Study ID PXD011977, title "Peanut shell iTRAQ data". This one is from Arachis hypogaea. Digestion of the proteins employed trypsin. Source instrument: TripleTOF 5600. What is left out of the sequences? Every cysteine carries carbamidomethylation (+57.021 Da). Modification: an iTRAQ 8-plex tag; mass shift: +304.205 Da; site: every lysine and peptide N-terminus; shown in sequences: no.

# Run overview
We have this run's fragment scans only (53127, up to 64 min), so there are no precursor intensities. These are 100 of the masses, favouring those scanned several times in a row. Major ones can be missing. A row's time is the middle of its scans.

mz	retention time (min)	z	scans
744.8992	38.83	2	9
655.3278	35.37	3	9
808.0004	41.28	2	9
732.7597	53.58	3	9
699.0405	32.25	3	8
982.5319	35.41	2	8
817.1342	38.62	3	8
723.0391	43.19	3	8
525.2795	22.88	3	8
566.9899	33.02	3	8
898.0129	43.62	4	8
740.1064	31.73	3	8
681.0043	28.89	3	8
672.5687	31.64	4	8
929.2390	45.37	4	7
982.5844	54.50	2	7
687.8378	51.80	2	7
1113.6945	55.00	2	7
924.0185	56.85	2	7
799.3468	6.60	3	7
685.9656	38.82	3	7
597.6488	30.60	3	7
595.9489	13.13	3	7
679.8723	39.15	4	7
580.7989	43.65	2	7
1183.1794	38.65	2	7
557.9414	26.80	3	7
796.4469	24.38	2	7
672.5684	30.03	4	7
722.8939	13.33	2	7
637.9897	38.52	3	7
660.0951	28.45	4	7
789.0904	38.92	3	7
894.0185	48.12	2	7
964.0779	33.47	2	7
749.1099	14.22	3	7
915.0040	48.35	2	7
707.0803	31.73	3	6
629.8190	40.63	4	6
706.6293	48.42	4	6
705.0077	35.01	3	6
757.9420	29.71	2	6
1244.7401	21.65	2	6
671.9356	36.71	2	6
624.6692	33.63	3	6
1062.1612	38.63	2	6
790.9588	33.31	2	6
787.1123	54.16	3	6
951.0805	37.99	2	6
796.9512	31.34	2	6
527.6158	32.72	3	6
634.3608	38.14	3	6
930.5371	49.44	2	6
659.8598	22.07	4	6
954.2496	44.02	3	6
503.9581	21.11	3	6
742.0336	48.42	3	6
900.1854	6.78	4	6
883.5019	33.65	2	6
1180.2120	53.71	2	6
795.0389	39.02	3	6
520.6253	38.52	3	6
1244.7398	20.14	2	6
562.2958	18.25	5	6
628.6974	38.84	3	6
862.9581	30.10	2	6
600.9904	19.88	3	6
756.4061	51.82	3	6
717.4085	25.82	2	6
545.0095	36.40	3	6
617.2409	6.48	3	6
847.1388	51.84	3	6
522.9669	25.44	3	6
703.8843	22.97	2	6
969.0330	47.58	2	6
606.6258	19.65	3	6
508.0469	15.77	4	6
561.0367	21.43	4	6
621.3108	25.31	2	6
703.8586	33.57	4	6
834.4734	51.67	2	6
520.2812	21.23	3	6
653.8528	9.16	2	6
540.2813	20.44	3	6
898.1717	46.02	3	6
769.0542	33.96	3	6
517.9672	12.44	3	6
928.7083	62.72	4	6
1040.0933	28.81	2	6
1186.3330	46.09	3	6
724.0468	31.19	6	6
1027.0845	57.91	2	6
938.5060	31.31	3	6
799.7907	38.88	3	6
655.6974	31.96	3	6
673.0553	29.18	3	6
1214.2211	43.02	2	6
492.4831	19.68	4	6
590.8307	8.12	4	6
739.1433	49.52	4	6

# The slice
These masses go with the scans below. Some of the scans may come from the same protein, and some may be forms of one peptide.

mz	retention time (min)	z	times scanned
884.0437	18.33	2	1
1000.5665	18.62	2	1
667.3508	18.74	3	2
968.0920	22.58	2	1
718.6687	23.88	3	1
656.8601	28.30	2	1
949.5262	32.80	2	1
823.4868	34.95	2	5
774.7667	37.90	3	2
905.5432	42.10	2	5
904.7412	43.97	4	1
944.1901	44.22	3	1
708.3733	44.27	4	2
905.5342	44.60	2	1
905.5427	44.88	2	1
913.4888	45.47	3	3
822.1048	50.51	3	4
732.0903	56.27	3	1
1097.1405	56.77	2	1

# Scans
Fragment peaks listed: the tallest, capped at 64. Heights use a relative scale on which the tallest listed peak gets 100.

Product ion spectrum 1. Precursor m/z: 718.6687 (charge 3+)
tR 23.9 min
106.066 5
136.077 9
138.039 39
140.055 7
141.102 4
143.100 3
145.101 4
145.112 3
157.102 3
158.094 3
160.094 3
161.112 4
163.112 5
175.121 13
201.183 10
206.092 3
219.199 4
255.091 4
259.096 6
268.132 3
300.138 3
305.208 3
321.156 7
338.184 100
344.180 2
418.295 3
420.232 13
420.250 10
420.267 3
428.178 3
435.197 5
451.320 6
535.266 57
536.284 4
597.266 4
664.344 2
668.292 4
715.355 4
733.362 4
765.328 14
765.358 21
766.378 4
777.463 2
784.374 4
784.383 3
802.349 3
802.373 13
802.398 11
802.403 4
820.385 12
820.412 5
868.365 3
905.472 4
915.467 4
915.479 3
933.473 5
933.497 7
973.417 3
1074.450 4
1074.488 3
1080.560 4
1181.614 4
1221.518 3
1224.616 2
Call: unknown

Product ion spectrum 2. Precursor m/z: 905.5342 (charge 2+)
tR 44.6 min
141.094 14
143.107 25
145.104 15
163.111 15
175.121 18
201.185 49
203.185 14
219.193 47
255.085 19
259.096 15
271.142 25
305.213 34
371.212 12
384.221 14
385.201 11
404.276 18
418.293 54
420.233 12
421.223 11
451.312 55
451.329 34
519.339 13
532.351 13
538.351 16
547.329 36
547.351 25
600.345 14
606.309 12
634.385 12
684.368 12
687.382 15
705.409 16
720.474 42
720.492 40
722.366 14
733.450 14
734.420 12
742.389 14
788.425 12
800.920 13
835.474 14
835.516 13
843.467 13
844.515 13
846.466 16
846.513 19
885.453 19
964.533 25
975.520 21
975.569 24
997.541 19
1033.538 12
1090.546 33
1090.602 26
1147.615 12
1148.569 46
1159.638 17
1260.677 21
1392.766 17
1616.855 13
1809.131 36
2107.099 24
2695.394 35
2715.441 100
Call: LEWLEN[Deamidated]GIVK [very high]
From: TauD/TfdA-like domain-containing protein (Ahy_B08g094426, A0A444Y958)
Explained peaks: {"305.21": "intact tag", "418.29": "b1", "451.31": "y1", "519.34": "a2", "547.33": "b2", "720.49": "y4", "835.52": "y5", "846.51": "b4", "1147.62": "b7", "1260.68": "b8", "1392.77": "y9"}

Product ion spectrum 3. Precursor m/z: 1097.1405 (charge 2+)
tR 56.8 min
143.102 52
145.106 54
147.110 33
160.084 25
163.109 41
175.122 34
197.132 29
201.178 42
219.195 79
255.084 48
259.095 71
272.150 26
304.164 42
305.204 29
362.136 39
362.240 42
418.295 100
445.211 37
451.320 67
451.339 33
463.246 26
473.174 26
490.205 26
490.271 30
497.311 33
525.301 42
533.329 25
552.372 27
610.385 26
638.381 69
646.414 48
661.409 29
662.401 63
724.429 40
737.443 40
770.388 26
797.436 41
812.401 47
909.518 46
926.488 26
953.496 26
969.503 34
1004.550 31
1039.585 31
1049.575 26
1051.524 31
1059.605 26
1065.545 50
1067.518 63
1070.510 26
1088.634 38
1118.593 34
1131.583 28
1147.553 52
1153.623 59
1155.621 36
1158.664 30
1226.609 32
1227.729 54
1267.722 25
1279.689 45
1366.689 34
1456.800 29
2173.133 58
Call: GYLVNDTLVVEAEVLVR [moderate]
From: ubiquitinyl hydrolase 1 (Ahy_A07g031608, A0A445C4I0), if the peptide is right
Explained peaks: {"175.12": "y1", "362.24": "b1", "497.31": "a2", "525.30": "b2", "610.39": "a3", "638.38": "b3", "737.44": "b4", "1049.58": "b7-H2O", "1227.73": "y11", "1456.80": "y13"}

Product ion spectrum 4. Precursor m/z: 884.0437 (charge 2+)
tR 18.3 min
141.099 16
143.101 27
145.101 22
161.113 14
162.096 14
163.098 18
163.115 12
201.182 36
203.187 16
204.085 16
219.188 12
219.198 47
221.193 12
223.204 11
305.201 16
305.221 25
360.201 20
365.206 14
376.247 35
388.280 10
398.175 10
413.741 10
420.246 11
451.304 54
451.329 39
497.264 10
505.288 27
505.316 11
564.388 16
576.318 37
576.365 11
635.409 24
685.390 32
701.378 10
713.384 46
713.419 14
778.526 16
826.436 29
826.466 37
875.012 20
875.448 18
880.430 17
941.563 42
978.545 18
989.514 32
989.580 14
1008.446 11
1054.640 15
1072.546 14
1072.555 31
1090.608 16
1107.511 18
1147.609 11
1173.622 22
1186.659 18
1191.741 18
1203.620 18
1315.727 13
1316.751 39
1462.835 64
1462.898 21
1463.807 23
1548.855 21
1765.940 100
Call: AEAHLYTIIK [very high]
From: ubiquitinyl hydrolase 1 (Ahy_A07g031608, A0A445C4I0)
Explained peaks: {"376.25": "b1", "413.74": "b5(2+)", "505.29": "b2", "564.39": "y2", "576.32": "b3", "685.39": "a4", "713.38": "b4", "778.53": "y4", "826.47": "b5", "875.01": "precursor-H2O(2+)", "989.51": "b6", "1072.56": "b7-H2O", "1191.74": "y7", "1316.75": "b9"}

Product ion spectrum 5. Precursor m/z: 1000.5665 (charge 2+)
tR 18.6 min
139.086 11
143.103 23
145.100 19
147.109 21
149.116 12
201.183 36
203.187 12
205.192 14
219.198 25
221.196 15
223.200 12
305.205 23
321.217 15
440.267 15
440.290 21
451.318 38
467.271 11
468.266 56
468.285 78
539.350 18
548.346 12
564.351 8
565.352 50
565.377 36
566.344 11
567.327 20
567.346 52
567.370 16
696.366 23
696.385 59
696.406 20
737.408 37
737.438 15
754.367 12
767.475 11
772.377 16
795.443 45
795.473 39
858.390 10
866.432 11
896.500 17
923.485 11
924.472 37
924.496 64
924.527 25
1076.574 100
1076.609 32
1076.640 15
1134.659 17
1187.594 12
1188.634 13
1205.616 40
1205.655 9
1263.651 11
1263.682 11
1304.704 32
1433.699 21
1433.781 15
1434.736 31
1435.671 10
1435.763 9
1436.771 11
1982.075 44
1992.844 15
Call: YVEVEPLEGDNK [very high]
From: ubiquitinyl hydrolase 1 (Ahy_A07g031608, A0A445C4I0)
Explained peaks: {"440.29": "a1", "451.32": "y1", "539.35": "a2", "565.35": "y2", "567.35": "b2", "696.39": "b3", "737.41": "y4", "795.44": "b4", "896.50": "a5", "924.50": "b5", "1076.57": "y7", "1205.62": "y8", "1263.68": "b8", "1304.70": "y9"}

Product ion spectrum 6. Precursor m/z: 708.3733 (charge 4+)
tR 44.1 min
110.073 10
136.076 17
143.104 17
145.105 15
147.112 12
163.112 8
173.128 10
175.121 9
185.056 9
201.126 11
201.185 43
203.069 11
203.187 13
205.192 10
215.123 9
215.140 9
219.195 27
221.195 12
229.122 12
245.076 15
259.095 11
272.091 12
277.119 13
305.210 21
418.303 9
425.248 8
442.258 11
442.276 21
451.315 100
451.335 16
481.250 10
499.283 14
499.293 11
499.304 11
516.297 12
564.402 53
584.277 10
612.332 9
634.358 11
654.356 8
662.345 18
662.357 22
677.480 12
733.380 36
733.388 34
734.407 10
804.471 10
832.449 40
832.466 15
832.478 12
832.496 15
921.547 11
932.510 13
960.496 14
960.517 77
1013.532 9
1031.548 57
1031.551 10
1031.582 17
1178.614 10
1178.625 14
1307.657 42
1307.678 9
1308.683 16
Call: HGYAVQAFEISDSSIDELLK [very high]
From: Ketose-bisphosphate aldolase class-II family protein (DS421_19g645800, A0A6B9V6H0)
Explained peaks: {"110.07": "immonium H", "136.08": "immonium Y", "305.21": "intact tag", "442.28": "b1", "451.32": "y1", "499.29": "b2", "564.40": "y2", "634.36": "a3", "662.36": "b3", "677.48": "y3", "733.39": "b4", "804.47": "a5", "832.47": "b5", "921.55": "y5", "960.52": "b6", "1013.53": "b7-H2O", "1031.55": "b7", "1178.63": "b8", "1307.68": "b9"}

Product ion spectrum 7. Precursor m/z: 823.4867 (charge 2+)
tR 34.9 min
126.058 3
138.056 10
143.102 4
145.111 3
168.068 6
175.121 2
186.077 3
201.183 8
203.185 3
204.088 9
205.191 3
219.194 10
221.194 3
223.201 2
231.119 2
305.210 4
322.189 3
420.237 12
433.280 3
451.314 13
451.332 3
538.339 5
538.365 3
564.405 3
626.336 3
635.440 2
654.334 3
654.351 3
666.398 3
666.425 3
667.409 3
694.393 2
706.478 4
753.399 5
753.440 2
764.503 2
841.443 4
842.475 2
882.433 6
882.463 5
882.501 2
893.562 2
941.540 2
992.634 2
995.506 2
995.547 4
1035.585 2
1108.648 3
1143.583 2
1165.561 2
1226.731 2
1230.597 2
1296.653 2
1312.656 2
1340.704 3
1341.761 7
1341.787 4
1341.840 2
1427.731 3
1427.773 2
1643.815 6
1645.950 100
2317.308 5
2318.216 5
Call: DSFVELLSK [high]
From: Acetylornithine deacetylase (Ahy_B05g079769, A0A444ZAW8)
Explained peaks: {"420.24": "b1", "451.31": "y1", "626.34": "a3", "654.33": "b3", "753.40": "b4", "882.46": "b5", "893.56": "y5", "992.63": "y6", "995.55": "b6", "1226.73": "y8"}

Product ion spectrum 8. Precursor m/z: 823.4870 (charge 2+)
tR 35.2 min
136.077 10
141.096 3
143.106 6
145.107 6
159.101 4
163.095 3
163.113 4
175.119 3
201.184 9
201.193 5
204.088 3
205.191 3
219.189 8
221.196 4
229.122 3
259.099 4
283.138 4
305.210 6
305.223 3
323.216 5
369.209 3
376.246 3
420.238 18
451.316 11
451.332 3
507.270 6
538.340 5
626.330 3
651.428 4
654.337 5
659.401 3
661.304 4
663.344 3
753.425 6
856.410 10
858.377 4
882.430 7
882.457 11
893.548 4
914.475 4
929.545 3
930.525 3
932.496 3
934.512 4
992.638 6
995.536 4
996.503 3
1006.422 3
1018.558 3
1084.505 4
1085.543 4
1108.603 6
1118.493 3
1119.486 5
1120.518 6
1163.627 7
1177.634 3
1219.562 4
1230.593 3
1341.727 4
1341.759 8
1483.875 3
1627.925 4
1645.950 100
The same precursor as scan 7 and at about the same time. Shared peaks include that scan's b1, b3, b5, b6, y1, y5 and y6.
Call: DSFVELLSK [very high]
From: Acetylornithine deacetylase (Ahy_B05g079769, A0A444ZAW8)
Explained peaks: {"305.21": "intact tag", "420.24": "b1", "451.32": "y1", "507.27": "b2", "538.34": "y2", "651.43": "y3", "654.34": "b3", "882.46": "b5", "893.55": "y5", "992.64": "y6", "995.54": "b6", "1108.60": "b7", "1177.63": "b8-H2O", "1645.95": "precursor"}

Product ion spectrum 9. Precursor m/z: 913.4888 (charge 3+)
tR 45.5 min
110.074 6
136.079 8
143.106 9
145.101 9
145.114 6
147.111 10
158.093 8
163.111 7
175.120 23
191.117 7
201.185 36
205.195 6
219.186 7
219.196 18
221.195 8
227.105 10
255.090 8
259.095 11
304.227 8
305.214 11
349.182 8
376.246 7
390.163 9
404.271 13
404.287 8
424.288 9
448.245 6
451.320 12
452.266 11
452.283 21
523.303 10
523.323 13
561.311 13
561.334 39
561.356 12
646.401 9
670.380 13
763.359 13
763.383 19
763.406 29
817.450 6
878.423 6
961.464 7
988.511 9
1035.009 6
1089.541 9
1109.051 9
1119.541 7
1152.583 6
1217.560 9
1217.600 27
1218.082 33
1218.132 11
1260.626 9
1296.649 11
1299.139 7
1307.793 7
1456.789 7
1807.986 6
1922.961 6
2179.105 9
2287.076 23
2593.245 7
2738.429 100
Call: FAFFSLGRPEYLQDSDIVSSR [very high]
From: ubiquitinyl hydrolase 1 (Ahy_A07g031608, A0A445C4I0)
Explained peaks: {"158.09": "y1-NH3", "175.12": "y1", "305.21": "intact tag", "349.18": "y3", "390.16": "int. PEY", "424.29": "a1", "448.25": "y4", "452.28": "b1", "523.32": "b2", "561.33": "y5", "670.38": "b3", "763.41": "y7", "817.45": "b4", "878.42": "y8", "988.51": "b14(2+)", "1035.01": "y18(2+)", "1089.54": "b16(2+)", "1456.79": "b10"}

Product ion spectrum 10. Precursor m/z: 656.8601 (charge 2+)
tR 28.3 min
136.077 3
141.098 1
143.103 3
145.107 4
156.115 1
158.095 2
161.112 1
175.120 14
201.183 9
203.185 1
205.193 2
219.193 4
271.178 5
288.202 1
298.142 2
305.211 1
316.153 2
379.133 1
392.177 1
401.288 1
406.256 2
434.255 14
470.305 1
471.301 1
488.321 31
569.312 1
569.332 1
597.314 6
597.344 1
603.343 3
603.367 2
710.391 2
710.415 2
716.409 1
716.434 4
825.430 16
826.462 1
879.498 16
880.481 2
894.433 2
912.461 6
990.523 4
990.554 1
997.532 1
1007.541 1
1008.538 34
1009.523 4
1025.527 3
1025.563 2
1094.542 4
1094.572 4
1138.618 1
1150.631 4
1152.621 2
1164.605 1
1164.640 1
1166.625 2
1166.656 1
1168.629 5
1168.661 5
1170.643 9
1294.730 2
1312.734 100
Call: EYLDSLIR [very high]
From: TauD/TfdA-like domain-containing protein (Ahy_B08g094426, A0A444Y958)
Explained peaks: {"136.08": "immonium Y", "158.10": "y1-NH3", "175.12": "y1", "271.18": "y2-NH3", "288.20": "y2", "305.21": "intact tag", "316.15": "int. LDS", "401.29": "y3", "406.26": "a1", "434.26": "b1", "470.31": "y4-H2O", "471.30": "y4-NH3", "488.32": "y4", "569.33": "a2", "597.31": "b2", "603.34": "y5", "710.39": "b3", "716.43": "y6", "825.43": "b4", "879.50": "y7", "894.43": "b5-H2O", "912.46": "b5", "1007.54": "b6-H2O", "1025.56": "b6", "1138.62": "b7", "1312.73": "precursor"}

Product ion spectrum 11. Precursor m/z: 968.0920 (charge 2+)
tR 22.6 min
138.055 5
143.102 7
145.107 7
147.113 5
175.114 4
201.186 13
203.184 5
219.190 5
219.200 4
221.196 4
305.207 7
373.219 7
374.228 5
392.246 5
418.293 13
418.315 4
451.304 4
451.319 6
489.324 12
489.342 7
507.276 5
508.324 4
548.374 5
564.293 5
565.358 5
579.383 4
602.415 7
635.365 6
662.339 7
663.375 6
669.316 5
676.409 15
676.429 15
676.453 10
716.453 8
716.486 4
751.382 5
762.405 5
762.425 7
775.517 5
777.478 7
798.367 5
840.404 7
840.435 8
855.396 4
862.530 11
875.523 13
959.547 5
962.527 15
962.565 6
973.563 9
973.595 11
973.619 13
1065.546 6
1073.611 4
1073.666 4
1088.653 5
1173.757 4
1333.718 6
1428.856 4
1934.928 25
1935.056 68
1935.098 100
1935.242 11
Call: SDGVVLVVSPVAGK [high]
From: RNase H type-1 domain-containing protein (Ahy_A10g047139, A0A445B1N1)
Explained peaks: {"392.25": "b1", "451.32": "y1", "507.28": "b2", "564.29": "b3", "579.38": "y3", "762.43": "b5", "862.53": "y6", "875.52": "b6", "1073.67": "b8", "1173.76": "y9"}

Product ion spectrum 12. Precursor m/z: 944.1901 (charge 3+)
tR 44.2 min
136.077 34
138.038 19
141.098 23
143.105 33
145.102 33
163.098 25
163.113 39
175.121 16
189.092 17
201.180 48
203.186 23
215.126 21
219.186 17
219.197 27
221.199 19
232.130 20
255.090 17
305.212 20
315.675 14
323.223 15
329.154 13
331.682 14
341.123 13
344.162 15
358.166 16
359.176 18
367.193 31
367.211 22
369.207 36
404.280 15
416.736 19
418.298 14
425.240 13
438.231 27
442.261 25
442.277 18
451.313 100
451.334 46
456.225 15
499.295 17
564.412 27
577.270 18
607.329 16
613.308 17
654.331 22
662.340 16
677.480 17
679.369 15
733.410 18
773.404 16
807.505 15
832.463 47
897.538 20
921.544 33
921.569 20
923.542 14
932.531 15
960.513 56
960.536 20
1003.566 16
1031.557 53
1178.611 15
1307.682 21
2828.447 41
The same neutral mass as scan 6, in a different charge state and at about the same time. Recurring here: scan 6's b6, b7, b8, b9, y1, y2, y3 and y5.
Call: HGYAVQAFEISDSSIDELLK [very high]
From: Ketose-bisphosphate aldolase class-II family protein (DS421_19g645800, A0A6B9V6H0)
Explained peaks: {"136.08": "immonium Y", "305.21": "intact tag", "331.68": "b3(2+)", "416.74": "b5(2+)", "442.28": "b1", "451.31": "y1", "499.30": "b2", "564.41": "y2", "654.33": "b9(2+)", "677.48": "y3", "832.46": "b5", "921.54": "y5", "932.53": "a6", "960.51": "b6", "1003.57": "a7", "1031.56": "b7", "1178.61": "b8", "1307.68": "b9"}

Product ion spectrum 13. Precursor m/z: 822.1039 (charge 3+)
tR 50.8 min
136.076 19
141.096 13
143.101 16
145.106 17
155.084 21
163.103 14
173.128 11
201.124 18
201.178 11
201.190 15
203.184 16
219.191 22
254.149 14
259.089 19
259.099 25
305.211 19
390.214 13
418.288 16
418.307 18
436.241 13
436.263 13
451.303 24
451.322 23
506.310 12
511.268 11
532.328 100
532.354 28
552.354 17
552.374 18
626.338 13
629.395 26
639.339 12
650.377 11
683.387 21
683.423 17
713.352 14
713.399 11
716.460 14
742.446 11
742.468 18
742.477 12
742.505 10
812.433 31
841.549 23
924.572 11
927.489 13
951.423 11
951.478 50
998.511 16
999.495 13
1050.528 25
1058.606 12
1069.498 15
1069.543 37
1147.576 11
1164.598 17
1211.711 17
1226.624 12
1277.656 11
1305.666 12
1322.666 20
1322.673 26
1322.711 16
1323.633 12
Call: MTLADDVNLEEFVMTK [very high]
From: AAA+ ATPase domain-containing protein (Ahy_A06g027839, A0A445CPZ1)
Explained peaks: {"451.32": "y1", "552.37": "y2", "650.38": "b3", "951.48": "b6", "1050.53": "b7", "1058.61": "y6", "1147.58": "b8-NH3", "1164.60": "b8", "1277.66": "b9"}
Likely interfering peptide: LNPLVTSLSLYDIAGTPGVAADVSHVNTR (4+), giving y3 390.21, y5 626.34, b3 629.40, b4 742.48, b5 841.55, y9 998.51, y10 1069.54

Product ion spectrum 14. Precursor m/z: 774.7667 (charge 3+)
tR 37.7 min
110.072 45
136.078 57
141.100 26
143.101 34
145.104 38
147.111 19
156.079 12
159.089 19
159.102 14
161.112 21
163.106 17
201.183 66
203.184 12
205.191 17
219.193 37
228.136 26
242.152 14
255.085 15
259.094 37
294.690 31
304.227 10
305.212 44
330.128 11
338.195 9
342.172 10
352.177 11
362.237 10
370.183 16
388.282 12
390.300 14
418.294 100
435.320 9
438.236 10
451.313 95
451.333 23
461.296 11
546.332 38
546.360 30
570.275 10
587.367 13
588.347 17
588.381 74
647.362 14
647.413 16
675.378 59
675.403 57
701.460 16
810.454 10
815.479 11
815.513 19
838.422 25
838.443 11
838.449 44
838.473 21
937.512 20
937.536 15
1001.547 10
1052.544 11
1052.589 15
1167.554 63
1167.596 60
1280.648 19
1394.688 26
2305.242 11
Call: LQEYVDDINLNIHK [very high]
From: Acetylornithine deacetylase (Ahy_B05g079769, A0A444ZAW8)
Explained peaks: {"110.07": "immonium H", "136.08": "immonium Y", "228.14": "int. IN", "294.69": "y2(2+)", "305.21": "intact tag", "330.13": "int. VDD", "390.30": "a1", "418.29": "b1", "451.31": "y1", "546.36": "b2", "588.38": "y2", "647.41": "a3", "675.40": "b3", "701.46": "y3", "815.51": "y4", "838.45": "b4", "937.54": "b5", "1052.54": "b6", "1167.60": "b7", "1280.65": "b8", "1394.69": "b9"}

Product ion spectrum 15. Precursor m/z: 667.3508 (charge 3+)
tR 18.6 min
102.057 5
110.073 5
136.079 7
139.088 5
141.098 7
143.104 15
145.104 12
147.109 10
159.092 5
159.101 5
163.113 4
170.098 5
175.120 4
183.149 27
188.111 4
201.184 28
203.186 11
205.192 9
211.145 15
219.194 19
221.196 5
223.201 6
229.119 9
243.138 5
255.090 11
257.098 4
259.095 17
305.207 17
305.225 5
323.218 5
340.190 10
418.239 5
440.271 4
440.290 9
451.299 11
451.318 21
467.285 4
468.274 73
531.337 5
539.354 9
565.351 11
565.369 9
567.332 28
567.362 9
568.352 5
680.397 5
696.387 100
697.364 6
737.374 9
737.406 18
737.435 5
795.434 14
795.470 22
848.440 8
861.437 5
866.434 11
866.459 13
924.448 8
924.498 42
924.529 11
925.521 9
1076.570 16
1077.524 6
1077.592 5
The same neutral mass as scan 5, in a different charge state and at about the same time. The peaks in common include that scan's b3, b5, y1, y4 and y7.
Call: YVEVEPLEGDNK [very high]
From: ubiquitinyl hydrolase 1 (Ahy_A07g031608, A0A445C4I0)
Explained peaks: {"102.06": "immonium E", "136.08": "immonium Y", "183.15": "int. PL-CO", "211.15": "int. PL", "229.12": "int. VE", "440.29": "a1", "451.32": "y1", "468.27": "b1", "539.35": "a2", "565.37": "y2", "680.40": "y3", "696.39": "b3", "737.41": "y4", "795.47": "b4", "848.44": "y5-H2O", "866.46": "y5", "924.50": "b5", "1076.57": "y7"}

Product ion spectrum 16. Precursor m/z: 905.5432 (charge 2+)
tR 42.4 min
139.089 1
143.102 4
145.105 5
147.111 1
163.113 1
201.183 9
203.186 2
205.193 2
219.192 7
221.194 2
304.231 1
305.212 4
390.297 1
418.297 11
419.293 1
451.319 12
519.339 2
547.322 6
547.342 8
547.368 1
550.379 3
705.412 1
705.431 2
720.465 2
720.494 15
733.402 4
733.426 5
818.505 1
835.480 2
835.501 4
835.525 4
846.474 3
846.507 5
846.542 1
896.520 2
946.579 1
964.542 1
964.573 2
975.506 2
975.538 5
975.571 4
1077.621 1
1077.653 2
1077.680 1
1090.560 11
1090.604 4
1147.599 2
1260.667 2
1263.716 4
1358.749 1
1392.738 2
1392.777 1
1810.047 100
The same precursor as scan 2, but 2 min earlier. Recurring here: that scan's b2, b4, b7, b8, y1, y4, y5 and y9.
Call: LEWLEN[Deamidated]GIVK [high]
From: TauD/TfdA-like domain-containing protein (Ahy_B08g094426, A0A444Y958)
Explained peaks: {"305.21": "intact tag", "390.30": "a1", "418.30": "b1", "451.32": "y1", "519.34": "a2", "547.34": "b2", "550.38": "y2", "705.43": "a3", "720.49": "y4", "733.43": "b3", "818.51": "y5-NH3", "835.53": "y5", "846.51": "b4", "896.52": "precursor-H2O(2+)", "964.57": "y6", "975.54": "b5", "1077.65": "y7", "1090.56": "b6", "1147.60": "b7", "1260.67": "b8", "1263.72": "y8", "1392.78": "y9"}

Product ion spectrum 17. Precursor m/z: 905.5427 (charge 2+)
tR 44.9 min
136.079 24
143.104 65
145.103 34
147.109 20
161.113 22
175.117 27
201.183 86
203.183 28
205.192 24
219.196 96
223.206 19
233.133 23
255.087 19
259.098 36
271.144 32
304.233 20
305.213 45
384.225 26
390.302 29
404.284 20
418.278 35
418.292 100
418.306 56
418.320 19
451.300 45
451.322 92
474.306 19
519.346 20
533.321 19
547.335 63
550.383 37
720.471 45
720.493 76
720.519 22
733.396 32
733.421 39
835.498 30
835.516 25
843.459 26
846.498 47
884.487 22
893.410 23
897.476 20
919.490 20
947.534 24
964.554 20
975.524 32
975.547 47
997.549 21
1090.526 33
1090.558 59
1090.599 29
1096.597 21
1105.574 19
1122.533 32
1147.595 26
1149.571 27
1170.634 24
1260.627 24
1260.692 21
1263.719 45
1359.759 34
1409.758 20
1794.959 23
Same precursor as scan 16, but 2 min later. Recurring here: that scan's b7, b8, y1, y2, y4, y5, y6 and y8.
Call: LEWLEN[Deamidated]GIVK [high]
From: TauD/TfdA-like domain-containing protein (Ahy_B08g094426, A0A444Y958)
Explained peaks: {"305.21": "intact tag", "390.30": "a1", "418.29": "b1", "451.32": "y1", "519.35": "a2", "547.34": "b2", "550.38": "y2", "720.49": "y4", "733.42": "b3", "835.52": "y5", "846.50": "b4", "947.53": "y6-NH3", "964.55": "y6", "975.55": "b5", "1090.56": "b6", "1147.60": "b7", "1260.69": "b8", "1263.72": "y8", "1359.76": "b9"}

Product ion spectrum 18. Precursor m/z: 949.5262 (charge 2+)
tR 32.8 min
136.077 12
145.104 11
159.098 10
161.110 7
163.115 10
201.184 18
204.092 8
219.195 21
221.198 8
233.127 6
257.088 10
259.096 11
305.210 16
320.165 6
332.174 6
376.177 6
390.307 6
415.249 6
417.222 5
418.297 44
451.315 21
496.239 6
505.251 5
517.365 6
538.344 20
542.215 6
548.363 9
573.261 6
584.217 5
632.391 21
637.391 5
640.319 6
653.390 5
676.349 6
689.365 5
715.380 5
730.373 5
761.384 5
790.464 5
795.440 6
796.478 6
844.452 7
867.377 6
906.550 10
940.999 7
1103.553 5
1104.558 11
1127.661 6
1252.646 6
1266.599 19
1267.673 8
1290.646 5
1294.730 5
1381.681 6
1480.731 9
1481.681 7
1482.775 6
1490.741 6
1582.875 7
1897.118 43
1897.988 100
Call: IVDYWTYDSK [very high]
From: ubiquitinyl hydrolase 1 (Ahy_A07g031608, A0A445C4I0)
Explained peaks: {"136.08": "immonium Y", "390.31": "a1", "418.30": "b1", "451.32": "y1", "517.37": "b2", "538.34": "y2", "632.39": "b3", "795.44": "b4", "941.00": "precursor-NH3(2+)", "1103.55": "y6", "1381.68": "y8", "1480.73": "y9"}

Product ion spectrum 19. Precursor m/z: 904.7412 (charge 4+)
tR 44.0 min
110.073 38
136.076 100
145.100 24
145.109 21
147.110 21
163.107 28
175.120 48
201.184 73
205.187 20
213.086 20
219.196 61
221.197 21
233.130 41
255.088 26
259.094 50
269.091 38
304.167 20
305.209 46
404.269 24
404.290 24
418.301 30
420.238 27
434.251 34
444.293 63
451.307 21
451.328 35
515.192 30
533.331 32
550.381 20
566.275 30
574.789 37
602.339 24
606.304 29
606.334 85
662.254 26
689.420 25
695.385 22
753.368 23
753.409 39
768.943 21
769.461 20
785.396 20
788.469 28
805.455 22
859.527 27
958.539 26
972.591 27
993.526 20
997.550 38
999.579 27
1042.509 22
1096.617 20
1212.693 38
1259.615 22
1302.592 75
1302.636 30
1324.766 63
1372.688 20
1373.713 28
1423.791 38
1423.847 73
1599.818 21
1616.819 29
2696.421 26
Call: DKFPDLVIYTDVALDPYSSDGHDGIVR [high]
From: Delta-aminolevulinic acid dehydratase (Ahy_A07g033747, A0A445CA05)
Explained peaks: {"110.07": "immonium H", "136.08": "immonium Y", "175.12": "y1", "420.24": "b1", "444.29": "y4", "753.41": "y7", "958.54": "b11(2+)", "1042.51": "y10", "1302.59": "y12", "1324.77": "b6", "1423.85": "b7"}

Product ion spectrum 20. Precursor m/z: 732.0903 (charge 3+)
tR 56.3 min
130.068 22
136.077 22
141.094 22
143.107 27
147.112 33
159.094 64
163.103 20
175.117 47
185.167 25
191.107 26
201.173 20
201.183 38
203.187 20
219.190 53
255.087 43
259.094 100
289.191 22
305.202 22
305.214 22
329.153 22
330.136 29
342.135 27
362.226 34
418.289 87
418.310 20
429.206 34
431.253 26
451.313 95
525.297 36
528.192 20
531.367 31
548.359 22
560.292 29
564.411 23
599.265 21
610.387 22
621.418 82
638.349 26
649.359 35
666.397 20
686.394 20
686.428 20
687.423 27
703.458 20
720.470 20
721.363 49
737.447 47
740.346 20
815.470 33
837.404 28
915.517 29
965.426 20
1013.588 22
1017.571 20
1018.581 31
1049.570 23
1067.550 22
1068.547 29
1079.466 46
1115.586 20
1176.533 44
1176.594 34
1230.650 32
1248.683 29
Call: GYLVNDTLVVEAEVLVR at M+1 [moderate]; else GYLVN[Deamidated]DTLVVEAEVLVR [very low]
From: ubiquitinyl hydrolase 1 (Ahy_A07g031608, A0A445C4I0), if the peptide is right
Explained peaks (top candidate): {"136.08": "immonium Y", "175.12": "y1", "525.30": "b2", "610.39": "a3", "686.43": "y6", "737.45": "b4", "815.47": "y7", "1013.59": "y9", "1049.57": "b7-H2O", "1067.55": "b7", "1068.55": "b7 13C"}

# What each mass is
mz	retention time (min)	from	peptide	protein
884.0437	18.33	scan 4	AEAHLYTIIK	ubiquitinyl hydrolase 1 (A0A445C4I0)
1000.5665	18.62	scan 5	YVEVEPLEGDNK	ubiquitinyl hydrolase 1 (A0A445C4I0)
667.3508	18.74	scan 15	YVEVEPLEGDNK	ubiquitinyl hydrolase 1 (A0A445C4I0)
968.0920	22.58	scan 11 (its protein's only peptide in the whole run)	SDGVVLVVSPVAGK	RNase H type-1 domain-containing protein (A0A445B1N1) (rests on one peptide)
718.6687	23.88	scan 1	unknown	-
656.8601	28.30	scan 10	EYLDSLIR	TauD/TfdA-like domain-containing protein (A0A444Y958)
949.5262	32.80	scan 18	IVDYWTYDSK	ubiquitinyl hydrolase 1 (A0A445C4I0)
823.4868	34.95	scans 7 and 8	DSFVELLSK	Acetylornithine deacetylase (A0A444ZAW8)
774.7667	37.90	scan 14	LQEYVDDINLNIHK	Acetylornithine deacetylase (A0A444ZAW8)
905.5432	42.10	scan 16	LEWLEN[Deamidated]GIVK	TauD/TfdA-like domain-containing protein (A0A444Y958)
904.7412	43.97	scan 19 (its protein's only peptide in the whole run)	DKFPDLVIYTDVALDPYSSDGHDGIVR	Delta-aminolevulinic acid dehydratase (A0A445CA05) (rests on one peptide)
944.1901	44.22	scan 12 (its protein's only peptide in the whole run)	HGYAVQAFEISDSSIDELLK	Ketose-bisphosphate aldolase class-II family protein (A0A6B9V6H0) (rests on one peptide)
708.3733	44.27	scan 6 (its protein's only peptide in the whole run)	HGYAVQAFEISDSSIDELLK	Ketose-bisphosphate aldolase class-II family protein (A0A6B9V6H0) (rests on one peptide)
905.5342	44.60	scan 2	LEWLEN[Deamidated]GIVK	TauD/TfdA-like domain-containing protein (A0A444Y958)
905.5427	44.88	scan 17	LEWLEN[Deamidated]GIVK	TauD/TfdA-like domain-containing protein (A0A444Y958)
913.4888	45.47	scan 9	FAFFSLGRPEYLQDSDIVSSR	ubiquitinyl hydrolase 1 (A0A445C4I0)
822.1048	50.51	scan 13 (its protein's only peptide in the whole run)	MTLADDVNLEEFVMTK	AAA+ ATPase domain-containing protein (A0A445CPZ1) (rests on one peptide)
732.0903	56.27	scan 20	GYLVNDTLVVEAEVLVR at M+1 (uncertain)	ubiquitinyl hydrolase 1 (A0A445C4I0), if the peptide is right
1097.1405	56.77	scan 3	GYLVNDTLVVEAEVLVR (uncertain)	ubiquitinyl hydrolase 1 (A0A445C4I0), if the peptide is right

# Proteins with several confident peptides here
- Scans 2, 10, 16 and 17: 2 peptides of TauD/TfdA-like domain-containing protein (Ahy_B08g094426, A0A444Y958). These scans cover residues 46-53 and 211-220 of its 315 residues.
- Scans 4, 5, 9, 15 and 18: 4 peptides of ubiquitinyl hydrolase 1 (Ahy_A07g031608, A0A445C4I0). These scans cover residues 184-193, 353-364, 561-570 and 1109-1129 of its 1173 residues. Scans 3 and 20 may belong here too.
- Scans 7, 8 and 14: 2 peptides of Acetylornithine deacetylase (Ahy_B05g079769, A0A444ZAW8). These scans cover residues 14-22 and 306-319 of its 436 residues.